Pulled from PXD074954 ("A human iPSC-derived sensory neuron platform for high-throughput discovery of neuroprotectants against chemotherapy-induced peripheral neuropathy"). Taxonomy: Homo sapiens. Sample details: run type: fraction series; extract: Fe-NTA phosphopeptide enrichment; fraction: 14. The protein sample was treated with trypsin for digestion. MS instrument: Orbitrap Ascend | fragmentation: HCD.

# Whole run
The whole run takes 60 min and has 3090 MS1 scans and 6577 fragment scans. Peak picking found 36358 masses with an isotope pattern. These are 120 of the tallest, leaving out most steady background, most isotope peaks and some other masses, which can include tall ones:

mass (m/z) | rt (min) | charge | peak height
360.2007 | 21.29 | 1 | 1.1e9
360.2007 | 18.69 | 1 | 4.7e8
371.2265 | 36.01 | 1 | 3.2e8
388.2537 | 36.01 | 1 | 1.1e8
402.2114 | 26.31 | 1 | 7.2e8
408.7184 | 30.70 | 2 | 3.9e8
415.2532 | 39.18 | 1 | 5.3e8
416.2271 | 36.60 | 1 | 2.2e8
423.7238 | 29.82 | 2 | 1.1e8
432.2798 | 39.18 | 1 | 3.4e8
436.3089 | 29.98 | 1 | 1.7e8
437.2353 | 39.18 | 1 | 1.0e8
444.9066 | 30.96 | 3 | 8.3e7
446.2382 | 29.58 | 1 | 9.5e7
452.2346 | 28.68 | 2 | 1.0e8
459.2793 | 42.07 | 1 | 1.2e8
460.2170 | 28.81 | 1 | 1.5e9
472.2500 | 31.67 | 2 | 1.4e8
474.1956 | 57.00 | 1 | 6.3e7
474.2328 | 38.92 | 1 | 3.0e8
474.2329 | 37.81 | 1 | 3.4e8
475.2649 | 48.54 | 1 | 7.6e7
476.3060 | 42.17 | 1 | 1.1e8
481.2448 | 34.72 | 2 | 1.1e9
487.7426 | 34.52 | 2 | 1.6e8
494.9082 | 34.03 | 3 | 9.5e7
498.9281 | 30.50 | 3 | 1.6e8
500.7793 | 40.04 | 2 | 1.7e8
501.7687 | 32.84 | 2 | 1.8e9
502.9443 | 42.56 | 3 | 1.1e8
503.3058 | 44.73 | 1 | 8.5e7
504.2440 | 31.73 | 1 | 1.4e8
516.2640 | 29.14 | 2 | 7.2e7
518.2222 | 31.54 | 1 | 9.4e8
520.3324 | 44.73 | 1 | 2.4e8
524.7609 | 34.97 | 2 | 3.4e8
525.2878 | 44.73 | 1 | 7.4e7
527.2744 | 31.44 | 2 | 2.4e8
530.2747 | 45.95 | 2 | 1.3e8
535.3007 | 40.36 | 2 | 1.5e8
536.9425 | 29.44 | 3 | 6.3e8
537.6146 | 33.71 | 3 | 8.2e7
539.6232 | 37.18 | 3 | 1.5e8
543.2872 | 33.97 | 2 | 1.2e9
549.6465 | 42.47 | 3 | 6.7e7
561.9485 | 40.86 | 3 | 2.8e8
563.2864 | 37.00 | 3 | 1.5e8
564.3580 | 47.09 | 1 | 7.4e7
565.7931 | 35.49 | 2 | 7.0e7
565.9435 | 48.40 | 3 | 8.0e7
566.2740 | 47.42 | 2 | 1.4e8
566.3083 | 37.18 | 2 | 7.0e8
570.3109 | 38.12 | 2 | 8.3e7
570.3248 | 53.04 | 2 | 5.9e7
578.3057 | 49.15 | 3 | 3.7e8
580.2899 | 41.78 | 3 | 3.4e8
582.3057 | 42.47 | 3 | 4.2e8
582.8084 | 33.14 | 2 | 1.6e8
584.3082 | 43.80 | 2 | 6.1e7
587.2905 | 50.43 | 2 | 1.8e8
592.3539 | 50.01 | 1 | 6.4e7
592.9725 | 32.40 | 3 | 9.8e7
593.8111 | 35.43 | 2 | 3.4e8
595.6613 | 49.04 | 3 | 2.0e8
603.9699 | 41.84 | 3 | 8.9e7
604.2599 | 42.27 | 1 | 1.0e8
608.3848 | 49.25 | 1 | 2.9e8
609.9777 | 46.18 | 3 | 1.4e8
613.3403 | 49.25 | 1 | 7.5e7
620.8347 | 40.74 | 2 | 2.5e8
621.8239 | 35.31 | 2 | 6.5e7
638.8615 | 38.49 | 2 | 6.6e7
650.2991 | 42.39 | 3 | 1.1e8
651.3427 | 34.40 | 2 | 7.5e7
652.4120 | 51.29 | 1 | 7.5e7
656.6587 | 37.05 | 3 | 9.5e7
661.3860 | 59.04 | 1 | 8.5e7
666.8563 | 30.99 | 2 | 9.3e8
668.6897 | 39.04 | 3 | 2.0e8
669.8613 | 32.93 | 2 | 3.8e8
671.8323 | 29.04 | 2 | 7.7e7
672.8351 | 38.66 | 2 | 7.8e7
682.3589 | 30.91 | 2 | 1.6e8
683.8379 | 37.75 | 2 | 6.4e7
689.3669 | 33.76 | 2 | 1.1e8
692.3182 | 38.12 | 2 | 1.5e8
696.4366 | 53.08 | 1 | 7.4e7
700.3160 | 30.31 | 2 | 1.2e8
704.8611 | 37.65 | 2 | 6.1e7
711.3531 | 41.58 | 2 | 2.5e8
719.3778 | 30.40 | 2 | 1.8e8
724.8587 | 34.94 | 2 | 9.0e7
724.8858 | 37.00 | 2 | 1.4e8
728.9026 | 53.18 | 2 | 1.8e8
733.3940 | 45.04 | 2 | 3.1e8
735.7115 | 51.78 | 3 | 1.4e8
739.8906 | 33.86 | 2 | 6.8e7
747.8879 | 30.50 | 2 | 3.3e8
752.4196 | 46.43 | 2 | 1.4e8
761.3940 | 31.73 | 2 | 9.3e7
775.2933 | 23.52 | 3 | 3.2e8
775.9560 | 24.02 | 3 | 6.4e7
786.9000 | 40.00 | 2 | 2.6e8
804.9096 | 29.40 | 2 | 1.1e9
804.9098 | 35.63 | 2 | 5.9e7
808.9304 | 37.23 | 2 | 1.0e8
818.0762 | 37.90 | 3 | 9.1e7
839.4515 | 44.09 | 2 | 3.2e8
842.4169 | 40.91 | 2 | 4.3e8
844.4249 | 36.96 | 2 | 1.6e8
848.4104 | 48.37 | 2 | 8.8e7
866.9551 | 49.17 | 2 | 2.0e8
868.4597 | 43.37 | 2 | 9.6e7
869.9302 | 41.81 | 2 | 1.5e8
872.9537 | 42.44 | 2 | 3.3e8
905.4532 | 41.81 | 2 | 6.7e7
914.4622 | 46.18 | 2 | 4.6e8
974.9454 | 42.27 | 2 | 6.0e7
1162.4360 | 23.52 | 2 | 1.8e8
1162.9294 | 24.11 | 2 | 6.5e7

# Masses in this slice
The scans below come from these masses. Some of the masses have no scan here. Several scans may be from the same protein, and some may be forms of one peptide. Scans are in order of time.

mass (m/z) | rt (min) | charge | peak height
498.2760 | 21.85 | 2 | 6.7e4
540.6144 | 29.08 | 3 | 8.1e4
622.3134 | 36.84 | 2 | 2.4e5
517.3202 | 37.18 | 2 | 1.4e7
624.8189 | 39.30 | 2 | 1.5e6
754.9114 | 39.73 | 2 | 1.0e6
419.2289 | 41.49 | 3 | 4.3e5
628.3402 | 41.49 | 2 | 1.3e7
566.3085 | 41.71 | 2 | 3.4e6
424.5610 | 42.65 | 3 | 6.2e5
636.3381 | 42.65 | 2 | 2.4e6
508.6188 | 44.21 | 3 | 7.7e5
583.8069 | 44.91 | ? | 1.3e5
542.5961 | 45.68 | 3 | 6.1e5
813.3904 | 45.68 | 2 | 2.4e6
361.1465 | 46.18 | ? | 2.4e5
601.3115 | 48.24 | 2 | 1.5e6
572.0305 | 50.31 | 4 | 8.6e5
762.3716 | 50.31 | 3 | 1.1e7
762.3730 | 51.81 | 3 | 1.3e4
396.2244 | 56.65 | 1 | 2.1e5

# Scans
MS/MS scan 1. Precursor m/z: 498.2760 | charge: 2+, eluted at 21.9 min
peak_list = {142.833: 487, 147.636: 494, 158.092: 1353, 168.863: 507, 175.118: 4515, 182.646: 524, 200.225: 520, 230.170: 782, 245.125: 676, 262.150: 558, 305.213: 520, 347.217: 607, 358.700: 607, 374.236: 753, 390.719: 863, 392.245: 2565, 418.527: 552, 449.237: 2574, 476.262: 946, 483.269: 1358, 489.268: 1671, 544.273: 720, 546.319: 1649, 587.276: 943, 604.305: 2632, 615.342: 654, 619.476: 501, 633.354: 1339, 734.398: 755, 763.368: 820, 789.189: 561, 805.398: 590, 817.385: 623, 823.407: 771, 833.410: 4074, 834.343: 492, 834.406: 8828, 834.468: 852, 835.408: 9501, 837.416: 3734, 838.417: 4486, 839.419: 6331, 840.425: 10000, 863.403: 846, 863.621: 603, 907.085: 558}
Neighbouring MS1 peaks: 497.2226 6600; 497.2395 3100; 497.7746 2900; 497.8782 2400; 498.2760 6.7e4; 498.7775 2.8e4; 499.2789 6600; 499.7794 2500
First choice: (tmtpro)-SPGSTSR (medium)
From: Cyclin-dependent kinase 12 (CDK12, Q9NYV4), if the peptide is right
Annotated peaks:
- 158.092: y1-NH3
- 175.118: y1
- 245.125: y2-NH3
- 262.150: y2
- 305.213: whole tag
- 392.245: b1
- 489.268: parent-H2O++
- 546.319: b3
- 587.276: y6-NH3
- 604.305: y6
- 615.342: b4-H2O
- 633.354: b4
- 734.398: b5

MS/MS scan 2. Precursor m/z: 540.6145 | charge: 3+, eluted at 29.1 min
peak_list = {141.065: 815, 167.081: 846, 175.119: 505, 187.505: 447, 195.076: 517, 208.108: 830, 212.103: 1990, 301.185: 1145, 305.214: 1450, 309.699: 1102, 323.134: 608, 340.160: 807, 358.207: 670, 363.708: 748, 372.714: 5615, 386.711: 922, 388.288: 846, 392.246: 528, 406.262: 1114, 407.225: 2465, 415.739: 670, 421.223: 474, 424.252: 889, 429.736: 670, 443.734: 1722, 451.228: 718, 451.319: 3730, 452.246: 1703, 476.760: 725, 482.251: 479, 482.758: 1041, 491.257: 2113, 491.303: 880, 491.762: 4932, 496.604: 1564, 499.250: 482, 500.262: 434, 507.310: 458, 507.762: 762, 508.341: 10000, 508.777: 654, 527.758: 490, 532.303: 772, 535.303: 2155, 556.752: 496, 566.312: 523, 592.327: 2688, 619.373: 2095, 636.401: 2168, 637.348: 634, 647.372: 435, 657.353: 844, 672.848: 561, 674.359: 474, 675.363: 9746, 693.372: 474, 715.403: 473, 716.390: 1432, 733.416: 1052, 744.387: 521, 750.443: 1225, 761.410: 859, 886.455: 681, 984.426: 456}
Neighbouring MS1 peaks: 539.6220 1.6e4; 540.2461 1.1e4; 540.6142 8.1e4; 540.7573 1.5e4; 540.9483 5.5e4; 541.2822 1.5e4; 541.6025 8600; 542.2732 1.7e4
First choice: (tmtpro)-TEGT(ph)PNQGK(tmtpro) (high)
From: Ribosome-binding protein 1 (RRBP1, Q9P2E9)
Annotated peaks:
- 212.103: internal-PN
- 305.214: whole tag
- 340.160: internal-PNQ
- 406.262: b1
- 415.739: y5-NH3++
- 424.252: y5++
- 451.319: y1
- 507.310: a2
- 508.341: y2
- 535.303: b2
- 592.327: b3
- 619.373: y3-NH3
- 636.401: y3
- 675.363: b4-H3PO4
- 733.416: y4-NH3
- 750.443: y4
- 886.455: b6-H3PO4

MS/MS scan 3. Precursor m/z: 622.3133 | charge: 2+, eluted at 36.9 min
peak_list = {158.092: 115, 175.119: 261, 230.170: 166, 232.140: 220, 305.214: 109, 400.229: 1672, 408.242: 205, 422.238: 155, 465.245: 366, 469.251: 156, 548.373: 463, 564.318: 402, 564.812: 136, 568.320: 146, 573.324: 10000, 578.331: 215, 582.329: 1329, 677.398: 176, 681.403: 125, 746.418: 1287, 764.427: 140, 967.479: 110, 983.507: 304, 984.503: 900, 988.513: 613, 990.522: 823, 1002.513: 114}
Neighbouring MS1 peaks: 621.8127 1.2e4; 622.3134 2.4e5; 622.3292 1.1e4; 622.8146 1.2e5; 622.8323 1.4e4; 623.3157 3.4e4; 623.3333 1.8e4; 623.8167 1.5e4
First choice: (tmtpro)-C(cam)IVS(ph)PAGR (high)
From: Lysophospholipase-like protein 1 (LYPLAL1, Q5VWZ2)
Annotated peaks:
- 158.092: y1-NH3
- 175.119: y1
- 232.140: y2
- 305.214: whole tag
- 400.229: y4
- 465.245: b1
- 469.251: y5-H3PO4
- 568.320: y6-H3PO4
- 573.324: parent-H3PO4++
- 578.331: b2
- 677.398: b3
- 681.403: y7-H3PO4
- 746.418: b4-H3PO4

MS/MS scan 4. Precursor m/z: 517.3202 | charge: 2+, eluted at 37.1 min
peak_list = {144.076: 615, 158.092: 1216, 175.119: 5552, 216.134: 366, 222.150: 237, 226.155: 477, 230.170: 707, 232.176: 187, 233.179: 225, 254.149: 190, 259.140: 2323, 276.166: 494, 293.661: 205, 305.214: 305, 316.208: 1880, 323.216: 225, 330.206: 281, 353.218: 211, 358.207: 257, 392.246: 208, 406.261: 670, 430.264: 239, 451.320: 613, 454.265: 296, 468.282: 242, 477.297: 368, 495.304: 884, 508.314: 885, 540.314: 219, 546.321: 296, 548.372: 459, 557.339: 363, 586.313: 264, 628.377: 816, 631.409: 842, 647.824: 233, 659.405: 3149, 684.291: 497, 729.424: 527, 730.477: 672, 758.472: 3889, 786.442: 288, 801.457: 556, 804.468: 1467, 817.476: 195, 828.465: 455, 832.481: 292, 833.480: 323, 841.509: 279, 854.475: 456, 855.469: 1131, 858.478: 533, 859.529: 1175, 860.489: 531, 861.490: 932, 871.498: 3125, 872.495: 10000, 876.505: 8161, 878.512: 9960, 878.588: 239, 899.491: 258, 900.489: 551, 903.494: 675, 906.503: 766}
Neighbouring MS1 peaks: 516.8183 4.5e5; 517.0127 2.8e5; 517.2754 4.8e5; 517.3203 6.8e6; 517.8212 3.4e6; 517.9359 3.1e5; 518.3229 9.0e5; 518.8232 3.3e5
First choice: (tmtpro)-TAS(-h2o)LVTR (fairly high)
From: Serine/threonine-protein kinase TAO1 (TAOK1, Q7L7X3)
Annotated peaks:
- 158.092: y1-NH3
- 175.119: y1
- 254.149: internal-AS(-h2o)L
- 259.140: y2-NH3
- 276.166: y2
- 305.214: whole tag
- 353.218: internal-AS(-h2o)LV
- 358.207: y3-NH3
- 406.261: b1
- 477.297: b2
- 508.314: parent-H2O++
- 540.314: y5-NH3
- 546.321: b3
- 557.339: y5
- 628.377: y6
- 631.409: a4
- 659.405: b4
- 730.477: a5
- 758.472: b5
- 841.509: b6-H2O

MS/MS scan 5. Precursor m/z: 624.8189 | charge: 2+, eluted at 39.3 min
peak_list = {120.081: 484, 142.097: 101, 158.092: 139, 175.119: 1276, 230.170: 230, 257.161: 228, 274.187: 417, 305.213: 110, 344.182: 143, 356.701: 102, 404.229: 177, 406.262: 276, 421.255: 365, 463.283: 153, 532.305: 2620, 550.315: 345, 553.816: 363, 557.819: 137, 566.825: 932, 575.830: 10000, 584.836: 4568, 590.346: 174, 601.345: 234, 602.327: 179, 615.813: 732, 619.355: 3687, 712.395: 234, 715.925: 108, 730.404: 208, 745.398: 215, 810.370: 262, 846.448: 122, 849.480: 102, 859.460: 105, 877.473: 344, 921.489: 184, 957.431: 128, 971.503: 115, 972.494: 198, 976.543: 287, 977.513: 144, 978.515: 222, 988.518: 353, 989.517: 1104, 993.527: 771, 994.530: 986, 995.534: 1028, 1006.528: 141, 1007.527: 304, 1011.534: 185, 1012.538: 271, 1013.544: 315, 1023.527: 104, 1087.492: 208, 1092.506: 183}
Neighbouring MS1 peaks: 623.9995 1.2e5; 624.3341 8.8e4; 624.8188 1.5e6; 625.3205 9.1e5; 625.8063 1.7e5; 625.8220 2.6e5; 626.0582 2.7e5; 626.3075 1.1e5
First choice: (tmtpro)-TGS(ph)PTFVR (high)
From: Histone lysine demethylase PHF8 (PHF8, Q9UPP1)
Annotated peaks:
- 120.081: imm F
- 158.092: y1-NH3
- 175.119: y1
- 257.161: y2-NH3
- 274.187: y2
- 305.213: whole tag
- 404.229: y3-NH3
- 406.262: b1
- 421.255: y3
- 463.283: b2
- 532.305: b3-H3PO4
- 575.830: parent-H3PO4++
- 601.345: y5-H2O
- 602.327: y5-NH3
- 615.813: parent-H2O++
- 619.355: y5
- 730.404: b5-H3PO4
- 745.398: y7-H3PO4
- 810.370: b5-H2O
- 877.473: b6-H3PO4
- 957.431: b6-H2O
- 976.543: b7-H3PO4

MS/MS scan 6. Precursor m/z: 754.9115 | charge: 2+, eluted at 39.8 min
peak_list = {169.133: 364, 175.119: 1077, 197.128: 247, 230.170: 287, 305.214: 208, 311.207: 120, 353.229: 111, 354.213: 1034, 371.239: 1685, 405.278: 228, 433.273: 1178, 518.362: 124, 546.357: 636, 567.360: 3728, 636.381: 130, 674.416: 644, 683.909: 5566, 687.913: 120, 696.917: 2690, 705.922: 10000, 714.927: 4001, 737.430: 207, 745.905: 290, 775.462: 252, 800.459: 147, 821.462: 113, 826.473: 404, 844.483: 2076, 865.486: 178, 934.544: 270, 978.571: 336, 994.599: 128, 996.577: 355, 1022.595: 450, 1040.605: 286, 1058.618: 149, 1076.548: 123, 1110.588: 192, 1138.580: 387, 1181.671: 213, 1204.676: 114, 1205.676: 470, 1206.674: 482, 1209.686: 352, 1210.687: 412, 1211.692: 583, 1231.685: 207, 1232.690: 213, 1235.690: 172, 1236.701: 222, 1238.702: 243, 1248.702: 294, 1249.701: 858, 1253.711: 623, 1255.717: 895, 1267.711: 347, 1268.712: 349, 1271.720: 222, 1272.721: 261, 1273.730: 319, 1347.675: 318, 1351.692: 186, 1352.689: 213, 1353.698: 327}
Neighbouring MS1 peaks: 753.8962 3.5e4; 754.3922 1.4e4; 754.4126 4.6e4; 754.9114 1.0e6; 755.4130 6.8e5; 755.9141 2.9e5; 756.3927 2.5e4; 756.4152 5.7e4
First choice: (tmtpro)-QIQTS(ph)PVPVR (high)
From: Serine/threonine-protein kinase LATS2 (LATS2, Q9NRM7)
Annotated peaks:
- 169.133: internal-PV-CO
- 175.119: y1
- 197.128: internal-PV
- 305.214: whole tag
- 353.229: y3-H2O
- 354.213: y3-NH3
- 371.239: y3
- 405.278: a1
- 433.273: b1
- 518.362: a2
- 546.357: b2
- 567.360: y5
- 636.381: y6-H3PO4
- 674.416: b3
- 705.922: parent-H3PO4++
- 737.430: y7-H3PO4
- 745.905: parent-H2O++
- 775.462: b4
- 844.483: b5-H3PO4
- 865.486: y8-H3PO4
- 978.571: y9-H3PO4
- 1040.605: b7-H3PO4
- 1076.548: y9
- 1110.588: a7
- 1138.580: b7

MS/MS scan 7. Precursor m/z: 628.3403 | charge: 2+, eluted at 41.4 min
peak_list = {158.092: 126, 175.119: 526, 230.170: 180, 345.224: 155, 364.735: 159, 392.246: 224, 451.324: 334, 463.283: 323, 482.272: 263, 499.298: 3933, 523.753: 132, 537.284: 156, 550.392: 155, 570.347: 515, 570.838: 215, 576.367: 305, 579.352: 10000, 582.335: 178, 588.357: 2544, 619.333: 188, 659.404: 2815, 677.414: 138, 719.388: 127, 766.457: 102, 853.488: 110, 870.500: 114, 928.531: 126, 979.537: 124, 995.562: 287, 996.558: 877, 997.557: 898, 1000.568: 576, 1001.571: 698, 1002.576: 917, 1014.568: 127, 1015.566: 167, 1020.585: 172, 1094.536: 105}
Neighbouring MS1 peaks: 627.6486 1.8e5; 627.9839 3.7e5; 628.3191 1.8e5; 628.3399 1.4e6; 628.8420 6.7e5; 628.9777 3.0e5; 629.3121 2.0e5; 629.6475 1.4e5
First choice: (tmtpro)-SAIT(ph)PGGLR (high)
From: Serine hydroxymethyltransferase, mitochondrial (SHMT2, P34897)
Annotated peaks:
- 158.092: y1-NH3
- 175.119: y1
- 345.224: y3
- 392.246: b1
- 463.283: b2
- 482.272: y5-NH3
- 499.298: y5
- 576.367: b3
- 579.352: parent-H3PO4++
- 582.335: y6-H3PO4
- 619.333: parent-H2O++
- 659.404: b4-H3PO4
- 766.457: y8-H3PO4
- 870.500: b7-H3PO4

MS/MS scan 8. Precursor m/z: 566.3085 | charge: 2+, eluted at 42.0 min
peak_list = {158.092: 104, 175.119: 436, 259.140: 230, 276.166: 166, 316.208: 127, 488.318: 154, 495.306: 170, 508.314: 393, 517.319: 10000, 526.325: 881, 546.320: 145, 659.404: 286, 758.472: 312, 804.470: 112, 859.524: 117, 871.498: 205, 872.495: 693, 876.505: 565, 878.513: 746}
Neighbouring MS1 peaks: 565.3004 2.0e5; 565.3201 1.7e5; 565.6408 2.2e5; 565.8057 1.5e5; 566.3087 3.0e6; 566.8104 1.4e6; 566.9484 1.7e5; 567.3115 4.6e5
First choice: (tmtpro)-TAS(ph)LVTR (low); alternatively (tmtpro)-T(ph)ASLVTR (low)
From: Serine/threonine-protein kinase TAO1 (TAOK1, Q7L7X3)
Annotated peaks for the first candidate:
- 158.092: y1-NH3
- 175.119: y1
- 259.140: y2-NH3
- 276.166: y2
- 488.318: y4
- 517.319: parent-H3PO4++
- 546.320: b3-H3PO4
- 659.404: b4-H3PO4
- 758.472: b5-H3PO4
- 859.524: b6-H3PO4

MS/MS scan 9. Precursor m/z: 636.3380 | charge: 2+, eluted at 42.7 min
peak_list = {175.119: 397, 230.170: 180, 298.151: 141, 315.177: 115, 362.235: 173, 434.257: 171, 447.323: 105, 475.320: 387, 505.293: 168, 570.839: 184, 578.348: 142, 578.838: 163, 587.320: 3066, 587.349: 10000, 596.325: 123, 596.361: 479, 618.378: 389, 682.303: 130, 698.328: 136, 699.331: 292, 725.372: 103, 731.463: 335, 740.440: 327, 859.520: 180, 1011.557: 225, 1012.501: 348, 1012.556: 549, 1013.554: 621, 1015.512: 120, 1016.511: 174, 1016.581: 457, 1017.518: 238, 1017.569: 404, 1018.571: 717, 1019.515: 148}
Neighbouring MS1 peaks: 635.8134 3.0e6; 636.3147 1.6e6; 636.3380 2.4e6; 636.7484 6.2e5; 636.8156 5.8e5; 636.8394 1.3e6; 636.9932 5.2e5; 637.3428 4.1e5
First choice: (tmtpro)-EALLQAS(ph)R (high)
From: Moesin (MSN, P26038)
Annotated peaks:
- 175.119: y1
- 315.177: y3-H3PO4
- 434.257: b1
- 505.293: b2
- 587.349: parent-H3PO4++
- 618.378: b3
- 731.463: b4
- 740.440: y7-H3PO4
- 859.520: b5

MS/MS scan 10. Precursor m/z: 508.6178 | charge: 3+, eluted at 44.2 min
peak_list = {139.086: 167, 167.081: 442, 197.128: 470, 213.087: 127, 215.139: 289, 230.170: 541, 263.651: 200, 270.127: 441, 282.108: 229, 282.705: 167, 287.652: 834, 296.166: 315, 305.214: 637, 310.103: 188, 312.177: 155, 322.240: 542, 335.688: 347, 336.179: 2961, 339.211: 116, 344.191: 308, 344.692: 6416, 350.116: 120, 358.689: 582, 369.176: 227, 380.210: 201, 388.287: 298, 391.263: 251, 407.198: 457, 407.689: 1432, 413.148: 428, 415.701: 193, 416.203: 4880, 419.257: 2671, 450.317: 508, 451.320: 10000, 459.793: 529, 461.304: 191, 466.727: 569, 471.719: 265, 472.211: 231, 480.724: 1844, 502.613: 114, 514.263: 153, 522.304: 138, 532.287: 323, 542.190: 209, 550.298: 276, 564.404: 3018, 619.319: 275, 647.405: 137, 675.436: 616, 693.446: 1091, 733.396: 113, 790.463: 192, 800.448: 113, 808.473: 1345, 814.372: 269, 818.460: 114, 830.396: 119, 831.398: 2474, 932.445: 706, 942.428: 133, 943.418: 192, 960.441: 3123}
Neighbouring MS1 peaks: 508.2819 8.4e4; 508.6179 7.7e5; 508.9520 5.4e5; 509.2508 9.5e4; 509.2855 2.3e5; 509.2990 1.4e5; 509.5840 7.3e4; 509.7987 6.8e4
First choice: (tmtpro)-NMS(-h2o)PDEIK(tmtpro) (fairly high)
From: SAP30-binding protein (SAP30BP, Q9UHR5)
Annotated peaks:
- 139.086: internal-S(-h2o)P-CO
- 167.081: internal-S(-h2o)P
- 213.087: internal-PD
- 282.108: internal-S(-h2o)PD
- 282.705: y2++
- 305.214: whole tag
- 391.263: a1
- 413.148: internal-MS(-h2o)PD
- 419.257: b1
- 451.320: y1
- 502.613: parent-H2O+++
- 522.304: a2
- 532.287: b2-H2O
- 550.298: b2
- 564.404: y2
- 619.319: b3
- 675.436: y3-H2O
- 693.446: y3
- 790.463: y4-H2O
- 808.473: y4
- 814.372: b5-NH3
- 831.398: b5
- 932.445: a6
- 942.428: b6-H2O
- 943.418: b6-NH3
- 960.441: b6

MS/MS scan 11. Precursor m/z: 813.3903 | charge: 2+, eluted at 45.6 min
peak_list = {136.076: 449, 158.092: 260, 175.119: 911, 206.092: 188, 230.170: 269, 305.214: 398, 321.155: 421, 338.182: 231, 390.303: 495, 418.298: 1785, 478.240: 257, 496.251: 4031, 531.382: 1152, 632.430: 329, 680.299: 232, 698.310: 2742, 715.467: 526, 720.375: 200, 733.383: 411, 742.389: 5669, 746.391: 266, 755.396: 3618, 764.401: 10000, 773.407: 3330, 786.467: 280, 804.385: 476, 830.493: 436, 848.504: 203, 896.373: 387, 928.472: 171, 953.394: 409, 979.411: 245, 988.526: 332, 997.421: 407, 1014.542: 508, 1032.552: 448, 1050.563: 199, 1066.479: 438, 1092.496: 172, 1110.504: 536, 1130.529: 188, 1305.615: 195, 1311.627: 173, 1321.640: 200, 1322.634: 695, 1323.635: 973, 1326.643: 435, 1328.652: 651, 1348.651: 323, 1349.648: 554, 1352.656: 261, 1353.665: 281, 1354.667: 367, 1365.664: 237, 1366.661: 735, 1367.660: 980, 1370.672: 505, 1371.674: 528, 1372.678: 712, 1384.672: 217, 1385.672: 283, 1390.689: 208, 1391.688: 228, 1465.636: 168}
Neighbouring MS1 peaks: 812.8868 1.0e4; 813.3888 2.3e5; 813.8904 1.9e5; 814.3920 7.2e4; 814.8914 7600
First choice: (tmtpro)-LITT(ph)DSDGTYR (high)
From: UPF0606 protein KIAA1549 (KIAA1549, Q9HCM3)
Annotated peaks:
- 136.076: imm Y
- 158.092: y1-NH3
- 175.119: y1
- 305.214: whole tag
- 321.155: y2-NH3
- 338.182: y2
- 390.303: a1
- 418.298: b1
- 478.240: y4-H2O
- 496.251: y4
- 531.382: b2
- 632.430: b3
- 680.299: y6-H2O
- 698.310: y6
- 715.467: b4-H3PO4
- 764.401: parent-H3PO4++
- 804.385: parent-H2O++
- 830.493: b5-H3PO4
- 896.373: y8-H3PO4
- 928.472: b5
- 997.421: y9-H3PO4
- 1032.552: b7-H3PO4
- 1110.504: y10-H3PO4
- 1130.529: b7

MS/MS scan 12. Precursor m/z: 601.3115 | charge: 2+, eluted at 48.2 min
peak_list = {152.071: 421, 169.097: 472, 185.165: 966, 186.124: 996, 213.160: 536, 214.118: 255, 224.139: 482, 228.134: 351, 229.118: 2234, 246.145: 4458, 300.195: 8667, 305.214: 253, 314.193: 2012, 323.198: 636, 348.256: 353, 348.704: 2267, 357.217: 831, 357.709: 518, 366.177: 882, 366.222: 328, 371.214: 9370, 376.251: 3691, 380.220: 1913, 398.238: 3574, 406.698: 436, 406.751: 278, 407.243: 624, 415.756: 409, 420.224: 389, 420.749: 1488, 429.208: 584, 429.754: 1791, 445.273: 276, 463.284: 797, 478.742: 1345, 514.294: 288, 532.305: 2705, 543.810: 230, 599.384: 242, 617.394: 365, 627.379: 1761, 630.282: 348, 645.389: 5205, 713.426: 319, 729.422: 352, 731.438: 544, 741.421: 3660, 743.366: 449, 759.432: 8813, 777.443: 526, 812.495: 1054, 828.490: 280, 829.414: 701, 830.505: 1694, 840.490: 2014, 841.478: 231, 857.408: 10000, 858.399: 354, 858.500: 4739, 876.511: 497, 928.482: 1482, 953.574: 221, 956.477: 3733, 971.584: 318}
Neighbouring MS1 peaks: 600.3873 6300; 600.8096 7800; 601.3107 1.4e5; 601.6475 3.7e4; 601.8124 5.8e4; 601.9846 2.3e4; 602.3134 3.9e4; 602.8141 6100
First choice: (tmtpro)-ASS(ph)LNVLN (high)
From: Isoform J of Kinesin light chain 1 (KLC1, Q07866-4) (or a close relative)
Annotated peaks:
- 185.165: internal-VL-CO
- 186.124: internal-NV-CO
- 213.160: internal-VL
- 214.118: internal-NV
- 228.134: y2-H2O
- 229.118: y2-NH3
- 246.145: y2
- 305.214: whole tag
- 348.256: a1
- 376.251: b1
- 445.273: b2-H2O
- 463.284: b2
- 532.305: b3-H3PO4
- 630.282: b3
- 645.389: b4-H3PO4
- 743.366: b4
- 759.432: b5-H3PO4
- 829.414: a5
- 857.408: b5
- 858.500: b6-H3PO4
- 928.482: a6
- 956.477: b6
- 971.584: b7-H3PO4

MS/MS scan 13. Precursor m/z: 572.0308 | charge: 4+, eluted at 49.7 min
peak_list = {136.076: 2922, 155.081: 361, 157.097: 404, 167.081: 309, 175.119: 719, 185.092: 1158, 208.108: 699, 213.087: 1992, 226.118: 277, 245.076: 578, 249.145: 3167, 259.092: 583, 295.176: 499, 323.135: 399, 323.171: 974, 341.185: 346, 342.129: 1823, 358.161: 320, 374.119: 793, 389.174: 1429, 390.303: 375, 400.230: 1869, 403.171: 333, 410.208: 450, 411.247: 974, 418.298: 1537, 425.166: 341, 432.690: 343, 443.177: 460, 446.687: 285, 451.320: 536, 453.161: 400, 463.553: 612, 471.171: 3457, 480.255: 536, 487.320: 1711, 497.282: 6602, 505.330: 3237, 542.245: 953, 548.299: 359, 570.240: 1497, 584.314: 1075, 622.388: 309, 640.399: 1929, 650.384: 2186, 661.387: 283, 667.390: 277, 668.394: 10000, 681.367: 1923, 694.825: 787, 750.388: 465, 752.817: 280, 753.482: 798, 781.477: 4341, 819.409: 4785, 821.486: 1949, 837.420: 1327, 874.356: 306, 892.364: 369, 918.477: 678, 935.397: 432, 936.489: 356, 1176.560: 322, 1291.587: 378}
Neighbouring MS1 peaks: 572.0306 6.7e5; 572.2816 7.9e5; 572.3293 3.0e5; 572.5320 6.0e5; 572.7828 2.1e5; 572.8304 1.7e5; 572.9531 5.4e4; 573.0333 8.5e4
First choice: (tmtpro)-ISYIPDEEVSS(ph)PSPPQR (fairly high)
From: Insulin-like growth factor 2 mRNA-binding protein 2 (IGF2BP2, Q9Y6M1)
Annotated peaks:
- 136.076: imm Y
- 157.097: internal-PS-CO
- 167.081: internal-PS-H2O
- 175.119: y1
- 185.092: internal-PS
- 213.087: internal-PD
- 226.118: internal-PQ
- 245.076: internal-DE
- 249.145: y4++
- 259.092: internal-EE
- 323.171: internal-PPQ
- 341.185: y6++
- 342.129: internal-PDE
- 358.161: internal-EEV
- 374.119: internal-DEE
- 390.303: a1
- 400.230: y3
- 418.298: b1
- 471.171: internal-PDEE
- 480.255: y4-NH3
- 487.320: b2-H2O
- 497.282: y4
- 505.330: b2
- 570.240: internal-PDEEV
- 584.314: y5
- 640.399: a3
- 650.384: b3-H2O
- 668.394: b3
- 681.367: y6
- 750.388: y7-H3PO4
- 752.817: y13++
- 753.482: a4
- 781.477: b4
- 837.420: y8-H3PO4
- 935.397: y8
- 936.489: y9-H3PO4

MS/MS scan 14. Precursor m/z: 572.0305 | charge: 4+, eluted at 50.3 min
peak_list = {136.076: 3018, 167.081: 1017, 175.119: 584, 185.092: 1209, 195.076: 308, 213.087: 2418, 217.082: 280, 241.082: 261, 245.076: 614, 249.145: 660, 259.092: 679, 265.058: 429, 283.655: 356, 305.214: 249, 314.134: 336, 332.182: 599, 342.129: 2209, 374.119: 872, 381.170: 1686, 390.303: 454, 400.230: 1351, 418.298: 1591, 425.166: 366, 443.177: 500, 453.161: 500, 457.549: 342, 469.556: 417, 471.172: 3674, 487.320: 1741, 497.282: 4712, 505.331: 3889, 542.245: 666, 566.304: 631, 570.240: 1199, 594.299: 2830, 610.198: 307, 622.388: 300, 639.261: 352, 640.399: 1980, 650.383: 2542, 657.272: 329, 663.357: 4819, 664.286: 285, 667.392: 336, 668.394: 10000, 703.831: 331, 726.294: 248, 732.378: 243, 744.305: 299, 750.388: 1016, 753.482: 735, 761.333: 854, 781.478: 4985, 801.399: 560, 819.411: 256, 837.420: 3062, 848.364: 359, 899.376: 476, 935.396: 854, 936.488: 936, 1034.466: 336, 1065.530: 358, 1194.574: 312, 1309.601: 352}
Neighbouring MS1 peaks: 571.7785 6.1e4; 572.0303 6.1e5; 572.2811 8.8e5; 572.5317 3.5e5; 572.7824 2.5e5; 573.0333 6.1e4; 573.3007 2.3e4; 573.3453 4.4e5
Same precursor as scan 13. A modification may sit on another residue here, which would move the fragments between the two sites. Recurring here: that scan's b2, b3, b4, y1, y3, y4, y4++ and y8.
First choice: (tmtpro)-ISYIPDEEVSSPS(ph)PPQR (high)
From: Insulin-like growth factor 2 mRNA-binding protein 2 (IGF2BP2, Q9Y6M1)
Annotated peaks:
- 136.076: imm Y
- 167.081: internal-SP-H2O
- 175.119: y1
- 185.092: internal-SP
- 213.087: internal-PD
- 217.082: internal-DE-CO
- 241.082: internal-EE-H2O
- 245.076: internal-DE
- 249.145: y4++
- 259.092: internal-EE
- 265.058: internal-PS(ph)
- 283.655: y5-H3PO4++
- 305.214: whole tag
- 332.182: y6-H3PO4++
- 342.129: internal-PDE
- 374.119: internal-DEE
- 381.170: y6++
- 390.303: a1
- 400.230: y3
- 418.298: b1
- 471.172: internal-PDEE
- 487.320: b2-H2O
- 497.282: y4
- 505.331: b2
- 566.304: y5-H3PO4
- 570.240: internal-PDEEV
- 640.399: a3
- 650.383: b3-H2O
- 657.272: internal-PDEEVS
- 663.357: y6-H3PO4
- 664.286: y5
- 668.394: b3
- 703.831: y13-H3PO4++
- 744.305: y6-NH3
- 750.388: y7-H3PO4
- 753.482: a4
- 761.333: y6
- 781.478: b4
- 837.420: y8-H3PO4
- 848.364: y7
- 935.396: y8
- 936.488: y9-H3PO4
- 1034.466: y9
- 1065.530: y10-H3PO4
- 1194.574: y11-H3PO4
- 1309.601: y12-H3PO4

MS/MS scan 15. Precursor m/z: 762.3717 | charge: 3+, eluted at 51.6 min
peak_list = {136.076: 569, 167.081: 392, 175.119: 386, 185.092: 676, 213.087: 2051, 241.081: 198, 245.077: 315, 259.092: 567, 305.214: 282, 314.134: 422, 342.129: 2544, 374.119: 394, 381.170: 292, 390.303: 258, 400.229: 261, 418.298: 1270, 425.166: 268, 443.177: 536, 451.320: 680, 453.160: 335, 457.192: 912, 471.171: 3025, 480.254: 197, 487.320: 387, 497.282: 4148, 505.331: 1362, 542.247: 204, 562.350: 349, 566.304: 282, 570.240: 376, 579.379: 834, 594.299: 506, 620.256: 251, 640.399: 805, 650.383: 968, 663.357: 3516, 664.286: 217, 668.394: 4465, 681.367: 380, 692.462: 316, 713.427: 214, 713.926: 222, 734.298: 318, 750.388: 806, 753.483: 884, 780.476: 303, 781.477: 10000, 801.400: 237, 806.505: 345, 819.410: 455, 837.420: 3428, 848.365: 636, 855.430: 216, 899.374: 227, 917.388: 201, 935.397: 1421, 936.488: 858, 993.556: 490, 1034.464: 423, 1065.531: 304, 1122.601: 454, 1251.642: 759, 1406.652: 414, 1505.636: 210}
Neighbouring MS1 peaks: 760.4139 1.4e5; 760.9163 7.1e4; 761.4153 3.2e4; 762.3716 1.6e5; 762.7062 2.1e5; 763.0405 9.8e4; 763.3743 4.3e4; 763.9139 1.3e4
Same neutral mass as scan 14, at another charge. Shared peaks include scan 14's y1, y3, y4, y5, y6++, y7, y8 and y9.
First choice: (tmtpro)-ISYIPDEEVSSPS(ph)PPQR (high)
From: Insulin-like growth factor 2 mRNA-binding protein 2 (IGF2BP2, Q9Y6M1)
Annotated peaks:
- 136.076: imm Y
- 167.081: internal-SP-H2O
- 175.119: y1
- 185.092: internal-SP
- 213.087: internal-PD
- 241.081: internal-EE-H2O
- 245.077: internal-DE
- 259.092: internal-EE
- 305.214: whole tag
- 342.129: internal-PDE
- 374.119: internal-DEE
- 381.170: y6++
- 390.303: a1
- 400.229: y3
- 418.298: b1
- 471.171: internal-PDEE
- 480.254: y4-NH3
- 487.320: b2-H2O
- 497.282: y4
- 505.331: b2
- 566.304: y5-H3PO4
- 570.240: internal-PDEEV
- 640.399: a3
- 650.383: b3-H2O
- 663.357: y6-H3PO4
- 664.286: y5
- 668.394: b3
- 750.388: y7-H3PO4
- 753.483: a4
- 781.477: b4
- 837.420: y8-H3PO4
- 848.365: y7
- 917.388: y8-H2O
- 935.397: y8
- 936.488: y9-H3PO4
- 993.556: b6
- 1034.464: y9
- 1065.531: y10-H3PO4
- 1122.601: b7
- 1251.642: b8
- 1406.652: y13-H3PO4

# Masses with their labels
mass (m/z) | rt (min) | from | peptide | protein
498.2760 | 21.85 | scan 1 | (tmtpro)-SPGSTSR (uncertain) | CDK12, if the peptide is right
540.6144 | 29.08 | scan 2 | (tmtpro)-TEGT(ph)PNQGK(tmtpro) | RRBP1
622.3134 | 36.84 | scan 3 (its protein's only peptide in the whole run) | (tmtpro)-C(cam)IVS(ph)PAGR | LYPLAL1 (rests on one peptide)
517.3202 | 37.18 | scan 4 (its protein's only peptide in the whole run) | (tmtpro)-TAS(-h2o)LVTR | TAOK1 (rests on one peptide)
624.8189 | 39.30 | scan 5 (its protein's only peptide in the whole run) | (tmtpro)-TGS(ph)PTFVR | PHF8 (rests on one peptide)
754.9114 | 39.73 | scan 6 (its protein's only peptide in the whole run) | (tmtpro)-QIQTS(ph)PVPVR | LATS2 (rests on one peptide)
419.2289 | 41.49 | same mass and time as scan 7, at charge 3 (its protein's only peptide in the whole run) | (tmtpro)-SAIT(ph)PGGLR | SHMT2 (rests on one peptide)
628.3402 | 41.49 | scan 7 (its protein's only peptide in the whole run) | (tmtpro)-SAIT(ph)PGGLR | SHMT2 (rests on one peptide)
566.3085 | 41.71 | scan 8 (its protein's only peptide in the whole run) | (tmtpro)-TAS(ph)LVTR (site uncertain) | TAOK1 (rests on one peptide)
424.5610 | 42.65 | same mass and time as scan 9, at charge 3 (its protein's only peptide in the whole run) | (tmtpro)-EALLQAS(ph)R | MSN (rests on one peptide)
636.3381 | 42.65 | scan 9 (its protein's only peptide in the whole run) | (tmtpro)-EALLQAS(ph)R | MSN (rests on one peptide)
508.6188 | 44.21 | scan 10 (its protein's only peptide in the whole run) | (tmtpro)-NMS(-h2o)PDEIK(tmtpro) | SAP30BP (rests on one peptide)
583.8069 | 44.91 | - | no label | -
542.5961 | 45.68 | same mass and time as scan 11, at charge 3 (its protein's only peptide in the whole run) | (tmtpro)-LITT(ph)DSDGTYR | KIAA1549 (rests on one peptide)
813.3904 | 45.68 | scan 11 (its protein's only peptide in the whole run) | (tmtpro)-LITT(ph)DSDGTYR | KIAA1549 (rests on one peptide)
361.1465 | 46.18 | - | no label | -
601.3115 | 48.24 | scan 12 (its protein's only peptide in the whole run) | (tmtpro)-ASS(ph)LNVLN | KLC1 (or a close relative) (rests on one peptide)
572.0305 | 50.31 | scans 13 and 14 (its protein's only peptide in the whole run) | (tmtpro)-ISYIPDEEVSSPS(ph)PPQR | IGF2BP2 (rests on one peptide)
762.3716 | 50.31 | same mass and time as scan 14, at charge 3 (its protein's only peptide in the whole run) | (tmtpro)-ISYIPDEEVSSPS(ph)PPQR | IGF2BP2 (rests on one peptide)
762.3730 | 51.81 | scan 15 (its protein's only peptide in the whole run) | (tmtpro)-ISYIPDEEVSSPS(ph)PPQR | IGF2BP2 (rests on one peptide)
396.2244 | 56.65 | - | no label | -